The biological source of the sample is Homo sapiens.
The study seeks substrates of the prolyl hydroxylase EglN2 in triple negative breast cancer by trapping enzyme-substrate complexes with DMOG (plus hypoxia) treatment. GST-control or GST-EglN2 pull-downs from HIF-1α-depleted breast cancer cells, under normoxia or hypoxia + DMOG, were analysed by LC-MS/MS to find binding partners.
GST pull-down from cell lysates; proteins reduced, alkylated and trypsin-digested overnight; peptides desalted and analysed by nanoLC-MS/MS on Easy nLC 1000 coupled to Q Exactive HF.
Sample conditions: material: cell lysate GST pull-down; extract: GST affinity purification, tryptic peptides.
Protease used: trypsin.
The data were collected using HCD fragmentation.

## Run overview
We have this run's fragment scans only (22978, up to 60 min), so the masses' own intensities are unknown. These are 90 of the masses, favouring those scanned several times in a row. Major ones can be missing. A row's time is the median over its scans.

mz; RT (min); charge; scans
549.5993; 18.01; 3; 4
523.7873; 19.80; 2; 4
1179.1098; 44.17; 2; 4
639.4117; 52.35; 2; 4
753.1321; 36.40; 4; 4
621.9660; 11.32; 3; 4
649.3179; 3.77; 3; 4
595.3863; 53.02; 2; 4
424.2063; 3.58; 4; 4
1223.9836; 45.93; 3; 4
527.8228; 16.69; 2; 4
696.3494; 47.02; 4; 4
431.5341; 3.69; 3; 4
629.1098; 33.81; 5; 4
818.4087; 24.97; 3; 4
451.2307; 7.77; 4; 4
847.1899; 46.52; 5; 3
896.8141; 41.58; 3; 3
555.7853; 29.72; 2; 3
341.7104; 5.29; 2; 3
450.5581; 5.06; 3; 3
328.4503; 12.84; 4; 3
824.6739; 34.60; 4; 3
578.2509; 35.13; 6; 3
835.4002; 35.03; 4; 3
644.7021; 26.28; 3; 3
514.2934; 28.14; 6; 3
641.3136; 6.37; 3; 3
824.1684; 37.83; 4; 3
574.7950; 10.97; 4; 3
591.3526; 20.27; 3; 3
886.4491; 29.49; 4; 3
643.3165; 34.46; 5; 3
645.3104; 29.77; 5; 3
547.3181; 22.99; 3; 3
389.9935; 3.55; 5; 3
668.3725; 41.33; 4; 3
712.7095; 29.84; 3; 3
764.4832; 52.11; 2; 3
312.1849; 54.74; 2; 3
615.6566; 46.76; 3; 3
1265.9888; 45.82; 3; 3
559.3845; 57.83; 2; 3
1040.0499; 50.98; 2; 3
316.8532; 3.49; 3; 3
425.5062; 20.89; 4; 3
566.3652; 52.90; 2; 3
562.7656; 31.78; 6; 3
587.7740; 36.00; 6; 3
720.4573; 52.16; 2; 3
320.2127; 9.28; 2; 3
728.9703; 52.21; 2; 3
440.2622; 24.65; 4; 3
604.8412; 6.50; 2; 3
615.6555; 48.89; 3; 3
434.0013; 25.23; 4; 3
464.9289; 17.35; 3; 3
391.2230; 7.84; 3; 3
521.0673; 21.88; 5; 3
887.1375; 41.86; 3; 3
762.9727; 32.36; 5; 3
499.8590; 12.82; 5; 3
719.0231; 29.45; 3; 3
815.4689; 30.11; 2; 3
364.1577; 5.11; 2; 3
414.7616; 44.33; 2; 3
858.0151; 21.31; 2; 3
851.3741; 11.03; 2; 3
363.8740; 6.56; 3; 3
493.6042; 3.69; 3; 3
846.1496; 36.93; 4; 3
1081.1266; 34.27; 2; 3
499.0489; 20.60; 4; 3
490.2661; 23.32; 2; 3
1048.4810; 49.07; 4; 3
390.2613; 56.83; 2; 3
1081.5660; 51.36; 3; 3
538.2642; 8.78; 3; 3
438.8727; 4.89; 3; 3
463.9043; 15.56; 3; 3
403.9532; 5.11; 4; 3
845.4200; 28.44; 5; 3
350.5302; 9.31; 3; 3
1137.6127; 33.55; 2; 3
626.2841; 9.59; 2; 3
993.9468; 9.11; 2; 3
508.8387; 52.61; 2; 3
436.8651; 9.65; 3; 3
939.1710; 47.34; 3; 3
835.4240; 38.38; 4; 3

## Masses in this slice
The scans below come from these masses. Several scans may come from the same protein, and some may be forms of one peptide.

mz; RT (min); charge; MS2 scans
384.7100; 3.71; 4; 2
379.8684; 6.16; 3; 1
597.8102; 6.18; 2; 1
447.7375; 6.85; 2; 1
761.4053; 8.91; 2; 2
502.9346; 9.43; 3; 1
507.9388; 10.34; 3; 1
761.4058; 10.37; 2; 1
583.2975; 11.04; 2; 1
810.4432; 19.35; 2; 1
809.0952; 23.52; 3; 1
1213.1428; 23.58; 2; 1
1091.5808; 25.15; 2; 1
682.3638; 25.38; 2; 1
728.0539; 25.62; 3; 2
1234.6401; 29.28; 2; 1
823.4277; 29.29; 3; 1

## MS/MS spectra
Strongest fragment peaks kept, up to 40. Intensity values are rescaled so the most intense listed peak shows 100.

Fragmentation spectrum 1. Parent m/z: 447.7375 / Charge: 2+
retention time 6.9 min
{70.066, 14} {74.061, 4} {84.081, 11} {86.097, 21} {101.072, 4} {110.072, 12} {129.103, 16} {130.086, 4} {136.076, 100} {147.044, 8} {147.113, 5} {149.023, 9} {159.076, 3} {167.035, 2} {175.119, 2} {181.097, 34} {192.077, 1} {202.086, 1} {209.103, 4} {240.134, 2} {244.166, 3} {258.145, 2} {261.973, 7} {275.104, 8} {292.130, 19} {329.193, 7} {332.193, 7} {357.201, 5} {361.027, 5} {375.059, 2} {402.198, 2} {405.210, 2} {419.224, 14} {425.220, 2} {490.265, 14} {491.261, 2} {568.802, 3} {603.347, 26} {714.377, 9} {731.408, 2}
Top candidate: YQLASGQK
Confidence: 99%
Matched peaks: 136.076 immonium Y | 603.347 y6 | 86.097 immonium L/I | 292.130 b2 | 129.103 y1-H2O | 490.265 y5 | 419.224 y4 | 84.081 immonium K-NH3 | 714.377 y7-NH3 | 275.104 b2-NH3 | 332.193 y3 | 357.201 y7-H2O++ | 147.113 y1 | 130.086 y1-NH3 | 101.072 immonium Q | 159.076 internal AS | 731.408 y7 | 258.145 y2-NH3 | 405.210 b3 | 402.198 y4-NH3

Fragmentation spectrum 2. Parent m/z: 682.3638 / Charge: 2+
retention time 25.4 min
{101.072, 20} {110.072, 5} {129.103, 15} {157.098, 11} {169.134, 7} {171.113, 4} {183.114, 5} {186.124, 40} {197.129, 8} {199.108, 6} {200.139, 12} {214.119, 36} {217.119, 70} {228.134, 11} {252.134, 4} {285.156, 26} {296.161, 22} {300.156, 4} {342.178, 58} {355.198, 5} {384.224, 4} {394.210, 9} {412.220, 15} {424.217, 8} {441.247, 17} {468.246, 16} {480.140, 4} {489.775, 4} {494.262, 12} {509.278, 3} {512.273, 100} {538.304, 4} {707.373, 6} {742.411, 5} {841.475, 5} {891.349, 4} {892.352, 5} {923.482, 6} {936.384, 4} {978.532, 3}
Top candidate: [Carbamidomethyl]-GVQVPVSQPPTPT
Confidence: 70%
Matched peaks: 512.273 y5 | 217.119 y2 | 342.178 b3 | 186.124 a2 | 214.119 b2 | 296.161 internal PPT | 101.072 immonium Q | 441.247 b4 | 412.220 internal PVSQ | 200.139 internal VQ-CO | 494.262 y5-H2O | 228.134 internal VQ | 197.129 internal VP | 424.217 b4-NH3 | 169.134 internal VP-CO | 199.108 y2-H2O | 707.373 b7-NH3 | 923.482 y9 | 538.304 b5 | 300.156 y3-H2O

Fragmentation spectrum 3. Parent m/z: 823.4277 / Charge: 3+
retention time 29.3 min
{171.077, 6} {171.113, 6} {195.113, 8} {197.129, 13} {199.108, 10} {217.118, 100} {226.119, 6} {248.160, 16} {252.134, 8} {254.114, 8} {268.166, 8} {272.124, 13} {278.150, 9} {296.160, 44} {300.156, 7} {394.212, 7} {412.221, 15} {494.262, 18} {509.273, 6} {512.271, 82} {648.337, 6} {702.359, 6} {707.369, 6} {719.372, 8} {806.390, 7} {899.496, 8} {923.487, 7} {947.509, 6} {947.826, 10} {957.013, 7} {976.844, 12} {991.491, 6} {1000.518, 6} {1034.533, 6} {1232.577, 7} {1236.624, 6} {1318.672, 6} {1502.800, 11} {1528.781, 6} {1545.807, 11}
Top candidate: DKYQLASGQK[Carbamyl]GVQVPVSQPPTPT
Confidence: 40%
Matched peaks: 217.118 y2 | 512.271 y5 | 296.160 internal PPT | 494.262 y5-H2O | 412.221 internal PVSQ | 197.129 internal VP | 1545.807 b14 | 199.108 y2-H2O | 278.150 internal PPT-H2O | 719.372 b6 | 195.113 internal PP | 300.156 y3-H2O | 806.390 b7 | 923.487 y9 | 226.119 b2-H2O | 991.491 b9 | 1318.672 b12 | 648.337 b5 | 509.273 internal PVSQP | 702.359 b6-NH3 | 1528.781 b14-NH3

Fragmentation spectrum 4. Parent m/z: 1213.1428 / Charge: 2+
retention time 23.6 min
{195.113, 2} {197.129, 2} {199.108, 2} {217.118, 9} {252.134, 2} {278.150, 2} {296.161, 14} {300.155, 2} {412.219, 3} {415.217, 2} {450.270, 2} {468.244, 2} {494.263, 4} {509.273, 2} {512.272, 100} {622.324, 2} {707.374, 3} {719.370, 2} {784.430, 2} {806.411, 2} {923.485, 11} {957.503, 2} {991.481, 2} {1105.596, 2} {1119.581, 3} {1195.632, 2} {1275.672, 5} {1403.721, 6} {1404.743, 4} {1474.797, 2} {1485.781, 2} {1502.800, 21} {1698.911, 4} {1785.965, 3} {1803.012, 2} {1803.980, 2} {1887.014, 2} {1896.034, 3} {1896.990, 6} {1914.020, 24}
Top candidate: DKYQLASGQKGVQVPVSQPPTPT
Confidence: 99%
Matched peaks: 512.272 y5 | 1914.020 b18 | 1502.800 b14 | 296.161 internal PPT | 923.485 y9 | 217.118 y2 | 1896.990 b18-NH3 | 1403.721 b13 | 1275.672 b12 | 1698.911 b16 | 494.263 y5-H2O | 1896.034 b18-H2O | 412.219 internal PVSQ | 1119.581 b10 | 1785.965 b17 | 1485.781 b14-NH3 | 991.481 b9 | 622.324 y6-H2O | 415.217 y4 | 1474.797 a14 | 278.150 internal PPT-H2O | 199.108 y2-H2O | 195.113 internal PP | 719.370 b6 | 300.155 y3-H2O | 957.503 b18++ | 509.273 internal PVSQP | 806.411 b7 | 197.129 internal VP

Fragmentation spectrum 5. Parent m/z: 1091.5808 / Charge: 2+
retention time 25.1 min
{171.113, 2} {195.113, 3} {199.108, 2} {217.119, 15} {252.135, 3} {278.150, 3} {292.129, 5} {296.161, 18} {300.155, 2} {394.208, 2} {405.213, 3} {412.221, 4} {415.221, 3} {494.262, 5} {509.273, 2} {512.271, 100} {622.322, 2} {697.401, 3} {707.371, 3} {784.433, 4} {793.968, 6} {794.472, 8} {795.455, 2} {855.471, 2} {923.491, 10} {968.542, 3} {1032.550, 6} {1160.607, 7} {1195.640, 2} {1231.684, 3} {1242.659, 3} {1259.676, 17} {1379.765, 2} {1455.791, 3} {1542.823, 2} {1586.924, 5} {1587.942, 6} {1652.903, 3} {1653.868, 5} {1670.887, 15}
Compared with scan 4, this peptide measures about 243.12 Da lighter. Shared peaks include scan 4's y2, y4, y5 and y9. Shifted by that mass: scan 4's b12 to 1032.550 (b10 here), b13 to 1160.607 (b11 here), b14 to 1259.676 (b12 here), b16 to 1455.791 (b14 here), b17 to 1542.823 (b15 here).
Top candidate: YQLASGQKGVQVPVSQPPTPT
Confidence: 99%
Matched peaks: 512.271 y5 | 296.161 internal PPT | 1259.676 b12 | 217.119 y2 | 1670.887 b16 | 923.491 y9 | 1160.607 b11 | 1032.550 b10 | 1653.868 b16-NH3 | 292.129 b2 | 494.262 y5-H2O | 412.221 internal PVSQ | 415.221 y4 | 1455.791 b14 | 1242.659 b12-NH3 | 195.113 internal PP | 1231.684 a12 | 278.150 internal PPT-H2O | 405.213 b3 | 199.108 y2-H2O | 300.155 y3-H2O | 509.273 internal PVSQP | 622.322 y6-H2O | 1542.823 b15

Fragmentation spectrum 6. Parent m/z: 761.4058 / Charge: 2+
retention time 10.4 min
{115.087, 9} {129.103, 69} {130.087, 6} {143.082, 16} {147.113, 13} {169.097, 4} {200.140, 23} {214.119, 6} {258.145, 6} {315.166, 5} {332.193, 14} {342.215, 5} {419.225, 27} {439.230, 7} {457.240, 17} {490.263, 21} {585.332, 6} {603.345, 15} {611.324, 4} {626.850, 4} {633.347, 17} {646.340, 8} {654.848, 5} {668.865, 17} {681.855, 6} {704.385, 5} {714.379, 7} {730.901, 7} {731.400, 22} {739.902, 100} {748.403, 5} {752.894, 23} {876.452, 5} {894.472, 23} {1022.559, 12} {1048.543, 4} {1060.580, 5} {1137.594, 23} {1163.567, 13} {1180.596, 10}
Against scan 1, this peptide measures about 627.34 Da heavier. The peaks in common include that scan's y1, y3, y4, y5, y6 and y7.
Top candidate: AAAKDK[Carbamyl]YQLASGQK
Confidence: 85%
Matched peaks: 129.103 y1-H2O | 419.225 y4 | 752.894 precursor-NH3++ | 894.472 y8 | 200.140 internal AK | 731.400 y7 | 490.263 y5 | 457.240 b5 | 143.082 b2 | 603.345 y6 | 332.193 y3 | 1163.567 y10-NH3 | 147.113 y1 | 1180.596 y10 | 115.087 a2 | 646.340 y11-NH3++ | 714.379 y7-NH3 | 439.230 b5-H2O | 258.145 y2-NH3 | 130.087 y1-NH3 | 681.855 y12-NH3++ | 214.119 b3 | 585.332 y6-H2O | 654.848 y11++ | 876.452 y8-H2O | 315.166 y3-NH3 | 342.215 b4 | 1048.543 y9-NH3

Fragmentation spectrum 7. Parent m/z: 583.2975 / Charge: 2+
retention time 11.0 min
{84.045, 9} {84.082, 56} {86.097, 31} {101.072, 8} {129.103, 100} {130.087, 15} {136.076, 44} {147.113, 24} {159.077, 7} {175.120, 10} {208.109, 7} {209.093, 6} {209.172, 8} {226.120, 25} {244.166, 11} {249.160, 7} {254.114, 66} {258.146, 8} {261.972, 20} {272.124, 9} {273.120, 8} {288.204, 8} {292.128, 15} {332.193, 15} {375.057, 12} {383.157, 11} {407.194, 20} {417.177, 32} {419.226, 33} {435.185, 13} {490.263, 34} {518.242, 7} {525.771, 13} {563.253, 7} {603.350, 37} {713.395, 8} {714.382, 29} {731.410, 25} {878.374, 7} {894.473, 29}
Relative to scan 1, this peptide measures about 271.12 Da heavier. Recurring here: scan 1's y1, y3, y4, y5, y6 and y7. Shifted by that mass: scan 1's b2 to 563.253 (b4 here).
Top candidate: [Formyl]-DKYQLASGQK
Confidence: 85%
Matched peaks: 129.103 y1-H2O | 254.114 b2-H2O | 84.082 immonium K-NH3 | 136.076 immonium Y | 603.350 y6 | 490.263 y5 | 419.226 y4 | 417.177 b3-H2O | 86.097 immonium L/I | 714.382 y7-NH3 | 894.473 y8 | 731.410 y7 | 147.113 y1 | 407.194 a3 | 292.128 internal YQ | 130.087 y1-NH3 | 332.193 y3 | 435.185 b3 | 84.045 immonium Q-NH3 | 272.124 b2 | 273.120 internal SGQ | 101.072 immonium Q | 713.395 y7-H2O | 258.146 y2-NH3 | 563.253 b4 | 159.077 internal AS

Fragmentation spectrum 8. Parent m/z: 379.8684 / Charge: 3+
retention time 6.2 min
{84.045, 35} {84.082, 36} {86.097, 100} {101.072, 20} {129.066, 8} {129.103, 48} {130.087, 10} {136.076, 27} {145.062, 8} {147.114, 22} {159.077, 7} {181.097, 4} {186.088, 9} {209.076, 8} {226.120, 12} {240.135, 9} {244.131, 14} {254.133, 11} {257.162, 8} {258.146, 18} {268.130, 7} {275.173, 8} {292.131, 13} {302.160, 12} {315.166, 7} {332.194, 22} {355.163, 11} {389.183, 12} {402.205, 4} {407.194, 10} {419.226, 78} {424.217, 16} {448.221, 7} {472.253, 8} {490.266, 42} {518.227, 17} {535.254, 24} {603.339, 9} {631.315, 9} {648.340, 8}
Compared with scan 7, this peptide measures about 28.00 Da lighter. The peaks in common include scan 7's y1, y3, y4 and y5. Moved by the same mass: that scan's b2 to 244.131, b3 to 407.194, b4 to 535.254.
Top candidate: DKYQLASGQK
Confidence: 99%
Matched peaks: 86.097 immonium L/I | 419.226 y4 | 129.103 y1-H2O | 490.266 y5 | 84.082 immonium K-NH3 | 84.045 immonium Q-NH3 | 136.076 immonium Y | 535.254 b4 | 332.194 y3 | 147.114 y1 | 101.072 immonium Q | 258.146 y2-NH3 | 518.227 b4-NH3 | 244.131 b2 | 292.131 internal YQ | 389.183 b3-H2O | 226.120 b2-H2O | 130.087 y1-NH3 | 407.194 b3 | 631.315 b5-NH3 | 186.088 internal GQ | 145.062 internal SG | 275.173 y2 | 472.253 y5-H2O | 257.162 y2-H2O | 648.340 b5 | 268.130 b4++ | 315.166 y3-NH3 | 159.077 internal AS | 402.205 y4-NH3

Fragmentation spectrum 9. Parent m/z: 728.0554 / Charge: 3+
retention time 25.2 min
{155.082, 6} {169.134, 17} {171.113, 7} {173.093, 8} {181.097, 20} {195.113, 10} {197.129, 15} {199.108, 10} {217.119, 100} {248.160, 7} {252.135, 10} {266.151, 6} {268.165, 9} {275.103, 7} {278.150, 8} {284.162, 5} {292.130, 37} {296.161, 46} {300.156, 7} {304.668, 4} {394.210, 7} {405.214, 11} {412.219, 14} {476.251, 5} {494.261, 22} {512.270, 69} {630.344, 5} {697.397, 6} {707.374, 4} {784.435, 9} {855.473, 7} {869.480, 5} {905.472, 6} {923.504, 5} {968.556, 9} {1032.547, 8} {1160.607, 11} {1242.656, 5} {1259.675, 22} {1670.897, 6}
Same neutral mass as scan 5, in a different charge state and at about the same time. Shared peaks include scan 5's b2, b3, b10, b11, b12, b16, y2 and y5.
Top candidate: YQLASGQKGVQVPVSQPPTPT
Confidence: 90%
Matched peaks: 217.119 y2 | 512.270 y5 | 296.161 internal PPT | 292.130 b2 | 1259.675 b12 | 494.261 y5-H2O | 169.134 internal VP-CO | 197.129 internal VP | 412.219 internal PVSQ | 1160.607 b11 | 405.214 b3 | 199.108 y2-H2O | 195.113 internal PP | 1032.547 b10 | 278.150 internal PPT-H2O | 300.156 y3-H2O | 275.103 b2-NH3 | 1670.897 b16 | 266.151 internal PVS-H2O | 905.472 y9-H2O | 476.251 b4 | 1242.656 b12-NH3 | 284.162 internal PVS | 630.344 b12++

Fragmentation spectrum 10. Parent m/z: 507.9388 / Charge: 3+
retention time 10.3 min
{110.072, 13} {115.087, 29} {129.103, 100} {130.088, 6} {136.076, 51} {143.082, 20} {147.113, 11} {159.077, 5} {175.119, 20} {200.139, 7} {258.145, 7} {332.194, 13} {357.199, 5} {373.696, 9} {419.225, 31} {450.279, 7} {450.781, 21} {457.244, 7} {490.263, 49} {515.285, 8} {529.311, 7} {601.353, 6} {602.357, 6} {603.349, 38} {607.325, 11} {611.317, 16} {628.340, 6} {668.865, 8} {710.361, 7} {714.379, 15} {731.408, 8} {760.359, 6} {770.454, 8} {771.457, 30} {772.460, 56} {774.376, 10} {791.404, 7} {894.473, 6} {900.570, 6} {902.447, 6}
The same neutral mass as scan 6, in a different charge state and at about the same time. Shared peaks include scan 6's b5, y1, y3, y4, y5, y6, y7 and y8.
Top candidate: AAAKDK[Carbamyl]YQLASGQK
Confidence: 85%
Matched peaks: 129.103 y1-H2O | 136.076 immonium Y | 490.263 y5 | 603.349 y6 | 419.225 y4 | 115.087 a2 | 143.082 b2 | 611.317 b6-NH3 | 714.379 y7-NH3 | 332.194 y3 | 147.113 y1 | 774.376 b7-NH3 | 731.408 y7 | 200.139 internal AK | 258.145 y2-NH3 | 457.244 b5 | 791.404 b7 | 130.088 y1-NH3 | 894.473 y8 | 628.340 b6 | 902.447 b8-NH3 | 159.077 internal AS | 357.199 y7-H2O++

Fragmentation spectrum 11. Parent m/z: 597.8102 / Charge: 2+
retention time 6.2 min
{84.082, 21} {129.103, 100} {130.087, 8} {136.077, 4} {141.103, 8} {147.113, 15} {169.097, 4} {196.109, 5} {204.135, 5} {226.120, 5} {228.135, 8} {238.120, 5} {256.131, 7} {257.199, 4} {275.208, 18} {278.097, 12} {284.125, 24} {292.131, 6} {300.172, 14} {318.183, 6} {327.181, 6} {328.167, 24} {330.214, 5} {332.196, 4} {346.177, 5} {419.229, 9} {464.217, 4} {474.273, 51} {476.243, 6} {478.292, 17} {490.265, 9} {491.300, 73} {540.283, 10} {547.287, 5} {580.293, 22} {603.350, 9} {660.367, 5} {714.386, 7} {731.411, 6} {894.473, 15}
Top candidate: [Carbamidomethyl]-DKYQLASGQK
Confidence: 30%
Competing matches: DK[Carbamidomethyl]YQLASGQK [30%]; D[Carbamidomethyl]KYQLASGQK [15%]
The doubt is over which residue is modified.
Matched peaks under the best match: 129.103 y1-H2O | 284.125 b2-NH3 | 84.082 immonium K-NH3 | 894.473 y8 | 147.113 y1 | 419.229 y4 | 603.350 y6 | 490.265 y5 | 130.087 y1-NH3 | 714.386 y7-NH3 | 731.411 y7 | 464.217 b3 | 332.196 y3 | 136.077 immonium Y

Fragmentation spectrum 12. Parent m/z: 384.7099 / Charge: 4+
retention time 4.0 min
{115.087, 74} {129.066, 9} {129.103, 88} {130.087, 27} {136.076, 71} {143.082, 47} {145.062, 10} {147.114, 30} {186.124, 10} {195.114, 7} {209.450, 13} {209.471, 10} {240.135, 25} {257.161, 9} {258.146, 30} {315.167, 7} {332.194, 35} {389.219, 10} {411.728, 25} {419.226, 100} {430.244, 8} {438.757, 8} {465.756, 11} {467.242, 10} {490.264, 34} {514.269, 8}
Top candidate: [Carbamidomethyl]-AAAKDKYQLASGQK
Confidence: 30%
Competing matches: AAAK[Carbamidomethyl]DKYQLASGQK [15%]; AAAKDK[Carbamidomethyl]YQLASGQK [15%]; AAAKD[Carbamidomethyl]KYQLASGQK [10%]
The doubt is over which residue is modified.
Matched peaks under the best match: 419.226 y4 | 129.103 y1-H2O | 115.087 internal AA-CO | 136.076 immonium Y | 143.082 internal AA | 332.194 y3 | 490.264 y5 | 147.114 y1 | 258.146 y2-NH3 | 130.087 y1-NH3 | 467.242 b8++ | 145.062 internal SG | 257.161 y2-H2O | 129.066 b1 | 514.269 b5 | 315.167 y3-NH3

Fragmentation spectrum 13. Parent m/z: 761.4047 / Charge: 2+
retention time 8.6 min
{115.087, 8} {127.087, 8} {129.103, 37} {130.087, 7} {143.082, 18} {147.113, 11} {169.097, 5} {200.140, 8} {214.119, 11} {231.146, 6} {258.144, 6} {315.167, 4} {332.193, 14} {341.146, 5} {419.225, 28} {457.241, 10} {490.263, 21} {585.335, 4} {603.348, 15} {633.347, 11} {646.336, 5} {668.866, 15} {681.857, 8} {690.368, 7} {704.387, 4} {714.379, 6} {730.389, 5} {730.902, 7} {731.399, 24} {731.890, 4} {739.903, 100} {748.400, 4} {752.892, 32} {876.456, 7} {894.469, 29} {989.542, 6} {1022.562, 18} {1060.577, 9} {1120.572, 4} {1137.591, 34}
The same neutral mass as scan 10, in a different charge state, but 2 min earlier. A modification may sit on another residue here, which would move the fragments between the two sites. The peaks in common include scan 10's b2, y1, y3, y4, y5, y6, y7 and y8.
Top candidate: AAAK[Carbamyl]DKYQLASGQK
Confidence: 55%
Competing matches: [Carbamyl]-AAAKDKYQLASGQK [30%]
The doubt is over which residue is modified.
Matched peaks under the best match: 129.103 y1-H2O | 1137.591 y10 | 752.892 precursor-NH3++ | 894.469 y8 | 419.225 y4 | 731.399 y7 | 490.263 y5 | 143.082 b2 | 1022.562 y9 | 603.348 y6 | 332.193 y3 | 214.119 b3 | 147.113 y1 | 115.087 a2 | 681.857 y12-NH3++ | 690.368 y12++ | 130.087 y1-NH3 | 876.456 y8-H2O | 258.144 y2-NH3 | 714.379 y7-NH3 | 646.336 y11-NH3++ | 1120.572 y10-NH3 | 315.167 y3-NH3 | 585.335 y6-H2O

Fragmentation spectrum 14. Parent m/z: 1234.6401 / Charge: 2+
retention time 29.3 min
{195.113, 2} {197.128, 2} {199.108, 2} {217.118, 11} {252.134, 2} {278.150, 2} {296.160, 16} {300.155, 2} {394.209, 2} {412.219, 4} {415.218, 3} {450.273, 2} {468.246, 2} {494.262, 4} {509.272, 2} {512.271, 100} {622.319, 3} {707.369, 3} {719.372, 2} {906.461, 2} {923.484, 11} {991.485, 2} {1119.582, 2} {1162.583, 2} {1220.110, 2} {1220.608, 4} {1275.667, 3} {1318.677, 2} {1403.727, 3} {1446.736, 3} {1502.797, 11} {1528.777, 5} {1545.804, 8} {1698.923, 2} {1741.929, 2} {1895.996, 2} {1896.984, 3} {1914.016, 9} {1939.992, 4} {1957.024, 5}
Top candidate: DKYQLASGQK[Carbamyl]GVQVPVSQPPTPT
Confidence: 40%
Matched peaks: 512.271 y5 | 296.160 internal PPT | 217.118 y2 | 923.484 y9 | 1545.804 b14 | 1957.024 b18 | 1528.777 b14-NH3 | 494.262 y5-H2O | 412.219 internal PVSQ | 1939.992 b18-NH3 | 1446.736 b13 | 415.218 y4 | 622.319 y6-H2O | 1318.677 b12 | 719.372 b6 | 278.150 internal PPT-H2O | 991.485 b9 | 195.113 internal PP | 509.272 internal PVSQP | 199.108 y2-H2O | 300.155 y3-H2O | 1162.583 b10 | 197.128 internal VP | 1741.929 b16 | 906.461 y9-NH3

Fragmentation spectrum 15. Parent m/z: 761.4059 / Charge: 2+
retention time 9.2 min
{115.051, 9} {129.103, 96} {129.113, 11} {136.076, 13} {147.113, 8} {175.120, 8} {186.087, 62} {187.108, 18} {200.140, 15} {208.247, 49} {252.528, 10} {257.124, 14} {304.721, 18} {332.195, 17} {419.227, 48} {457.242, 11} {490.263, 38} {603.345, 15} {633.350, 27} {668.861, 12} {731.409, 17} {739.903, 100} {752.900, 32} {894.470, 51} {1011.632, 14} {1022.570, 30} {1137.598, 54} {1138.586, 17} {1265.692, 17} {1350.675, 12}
Same precursor as scan 6. A modification may sit on another residue here, which would move the fragments between the two sites. The peaks in common include that scan's y1, y3, y4, y5, y6, y7 and y8.
Top candidate: [Carbamyl]-AAAKDKYQLASGQK
Confidence: 80%
Matched peaks: 129.103 y1-H2O | 186.087 b2 | 1137.598 y10 | 894.470 y8 | 419.227 y4 | 490.263 y5 | 752.900 precursor-NH3++ | 1022.570 y9 | 633.350 y11++ | 332.195 y3 | 731.409 y7 | 1265.692 y11 | 200.140 internal AK | 603.345 y6 | 257.124 b3 | 136.076 immonium Y | 668.861 y12++ | 115.051 b1 | 147.113 y1

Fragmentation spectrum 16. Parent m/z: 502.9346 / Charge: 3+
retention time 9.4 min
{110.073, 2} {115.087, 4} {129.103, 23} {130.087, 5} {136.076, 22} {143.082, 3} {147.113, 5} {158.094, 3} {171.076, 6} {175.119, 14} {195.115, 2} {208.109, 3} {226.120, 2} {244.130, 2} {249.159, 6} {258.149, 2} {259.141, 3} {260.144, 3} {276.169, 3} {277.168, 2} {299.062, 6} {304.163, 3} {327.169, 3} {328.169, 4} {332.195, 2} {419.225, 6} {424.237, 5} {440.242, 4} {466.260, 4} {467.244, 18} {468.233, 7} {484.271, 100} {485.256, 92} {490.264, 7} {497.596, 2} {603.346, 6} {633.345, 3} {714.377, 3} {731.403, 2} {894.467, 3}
Compared with scan 7, the neutral mass is about 341.20 Da heavier. Recurring here: scan 7's y1, y3, y4, y5, y6, y7 and y8.
Top candidate: [Formyl]-AAAKDKYQLASGQK
Confidence: 85%
Matched peaks: 129.103 y1-H2O | 136.076 immonium Y | 490.264 y5 | 171.076 b2 | 603.346 y6 | 419.225 y4 | 130.087 y1-NH3 | 147.113 y1 | 143.082 a2 | 894.467 y8 | 714.377 y7-NH3 | 633.345 y11++ | 332.195 y3 | 731.403 y7

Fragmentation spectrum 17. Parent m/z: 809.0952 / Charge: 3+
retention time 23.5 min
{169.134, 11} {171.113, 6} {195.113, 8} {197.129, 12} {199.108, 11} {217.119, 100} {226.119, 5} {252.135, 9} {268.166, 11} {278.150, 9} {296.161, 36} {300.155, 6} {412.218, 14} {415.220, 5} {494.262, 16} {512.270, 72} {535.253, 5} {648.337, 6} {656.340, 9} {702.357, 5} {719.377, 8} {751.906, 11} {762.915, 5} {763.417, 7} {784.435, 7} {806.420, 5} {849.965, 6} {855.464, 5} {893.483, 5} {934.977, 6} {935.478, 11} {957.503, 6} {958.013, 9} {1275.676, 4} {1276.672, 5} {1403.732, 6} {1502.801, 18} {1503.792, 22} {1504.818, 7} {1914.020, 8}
The same neutral mass as scan 4, in a different charge state and at about the same time. Recurring here: scan 4's b12, b13, b14, b18, b18++, y2, y4 and y5.
Top candidate: DKYQLASGQKGVQVPVSQPPTPT
Confidence: 99%
Matched peaks: 217.119 y2 | 512.270 y5 | 296.161 internal PPT | 1503.792 b14 iso1 | 1502.801 b14 | 494.262 y5-H2O | 412.218 internal PVSQ | 197.129 internal VP | 199.108 y2-H2O | 751.906 b14++ | 169.134 internal VP-CO | 958.013 b18++ iso1 | 278.150 internal PPT-H2O | 1914.020 b18 | 719.377 b6 | 195.113 internal PP | 648.337 b5 | 849.965 b16++ | 300.155 y3-H2O | 1403.732 b13 | 957.503 b18++ | 226.119 b2-H2O | 893.483 b17++ | 535.253 b4 | 1276.672 b12 iso1 | 415.220 y4 | 1275.676 b12

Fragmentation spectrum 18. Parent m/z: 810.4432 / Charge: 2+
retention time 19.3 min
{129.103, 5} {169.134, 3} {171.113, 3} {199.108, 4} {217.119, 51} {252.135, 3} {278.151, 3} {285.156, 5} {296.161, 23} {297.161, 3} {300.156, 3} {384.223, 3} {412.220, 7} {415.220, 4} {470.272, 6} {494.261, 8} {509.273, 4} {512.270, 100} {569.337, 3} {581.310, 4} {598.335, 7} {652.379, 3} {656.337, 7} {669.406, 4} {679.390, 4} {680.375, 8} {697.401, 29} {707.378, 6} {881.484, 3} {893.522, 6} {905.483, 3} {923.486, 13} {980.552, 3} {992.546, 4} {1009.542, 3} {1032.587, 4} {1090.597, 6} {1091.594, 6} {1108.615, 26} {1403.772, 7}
Against scan 9, the neutral mass is about 562.27 Da lighter. Recurring here: that scan's y2 and y5. Shifted by that mass: that scan's b10 to 470.272 (b5 here), b11 to 598.335 (b6 here), b12 to 697.401 (b7 here), b16 to 1108.615 (b11 here).
Top candidate: GQKGVQVPVSQPPTPT
Confidence: 99%
Matched peaks: 512.270 y5 | 217.119 y2 | 697.401 b7 | 1108.615 b11 | 296.161 internal PPT | 923.486 y9 | 680.375 b7-NH3 | 494.261 y5-H2O | 412.220 internal PVSQ | 1403.772 b14 | 598.335 b6 | 1091.594 b11-NH3 | 1090.597 b11-H2O | 470.272 b5 | 893.522 b9 | 285.156 internal GVQ | 679.390 b7-H2O | 581.310 b6-NH3 | 509.273 internal PVSQP | 199.108 y2-H2O | 669.406 a7 | 415.220 y4 | 278.151 internal PPT-H2O | 980.552 b10 | 384.223 internal GVQV | 300.156 y3-H2O | 905.483 y9-H2O

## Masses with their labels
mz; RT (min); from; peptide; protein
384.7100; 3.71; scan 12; [Carbamidomethyl]-AAAKDKYQLASGQK (only a guess); EGLN2, if the peptide is right
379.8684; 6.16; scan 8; DKYQLASGQK; EGLN2
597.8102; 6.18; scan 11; [Carbamidomethyl]-DKYQLASGQK (only a guess); EGLN2, if the peptide is right
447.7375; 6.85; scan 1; YQLASGQK; EGLN2
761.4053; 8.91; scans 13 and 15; [Carbamyl]-AAAKDKYQLASGQK (uncertain); EGLN2, if the peptide is right
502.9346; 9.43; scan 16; [Formyl]-AAAKDKYQLASGQK; EGLN2
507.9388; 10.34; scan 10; AAAKDK[Carbamyl]YQLASGQK; EGLN2
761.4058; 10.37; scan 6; AAAKDK[Carbamyl]YQLASGQK; EGLN2
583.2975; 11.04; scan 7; [Formyl]-DKYQLASGQK; EGLN2
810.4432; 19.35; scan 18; GQKGVQVPVSQPPTPT; EGLN2
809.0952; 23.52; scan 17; DKYQLASGQKGVQVPVSQPPTPT; EGLN2
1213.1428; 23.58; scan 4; DKYQLASGQKGVQVPVSQPPTPT; EGLN2
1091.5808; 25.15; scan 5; YQLASGQKGVQVPVSQPPTPT; EGLN2
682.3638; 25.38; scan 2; [Carbamidomethyl]-GVQVPVSQPPTPT (uncertain); EGLN2, if the peptide is right
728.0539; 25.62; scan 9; YQLASGQKGVQVPVSQPPTPT; EGLN2
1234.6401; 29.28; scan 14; DKYQLASGQK[Carbamyl]GVQVPVSQPPTPT (only a guess); EGLN2, if the peptide is right
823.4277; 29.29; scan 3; DKYQLASGQK[Carbamyl]GVQVPVSQPPTPT (only a guess); EGLN2, if the peptide is right

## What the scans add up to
- Scans 1, 4, 5, 6, 7, 8, 9, 10, 13, 16, 17 and 18: 6 peptides of Prolyl hydroxylase EGLN2 (EGLN2, Q96KS0). These scans cover residues 381-407 of its 407 residues. Scans 2, 3, 11, 12, 14 and 15 may belong here too.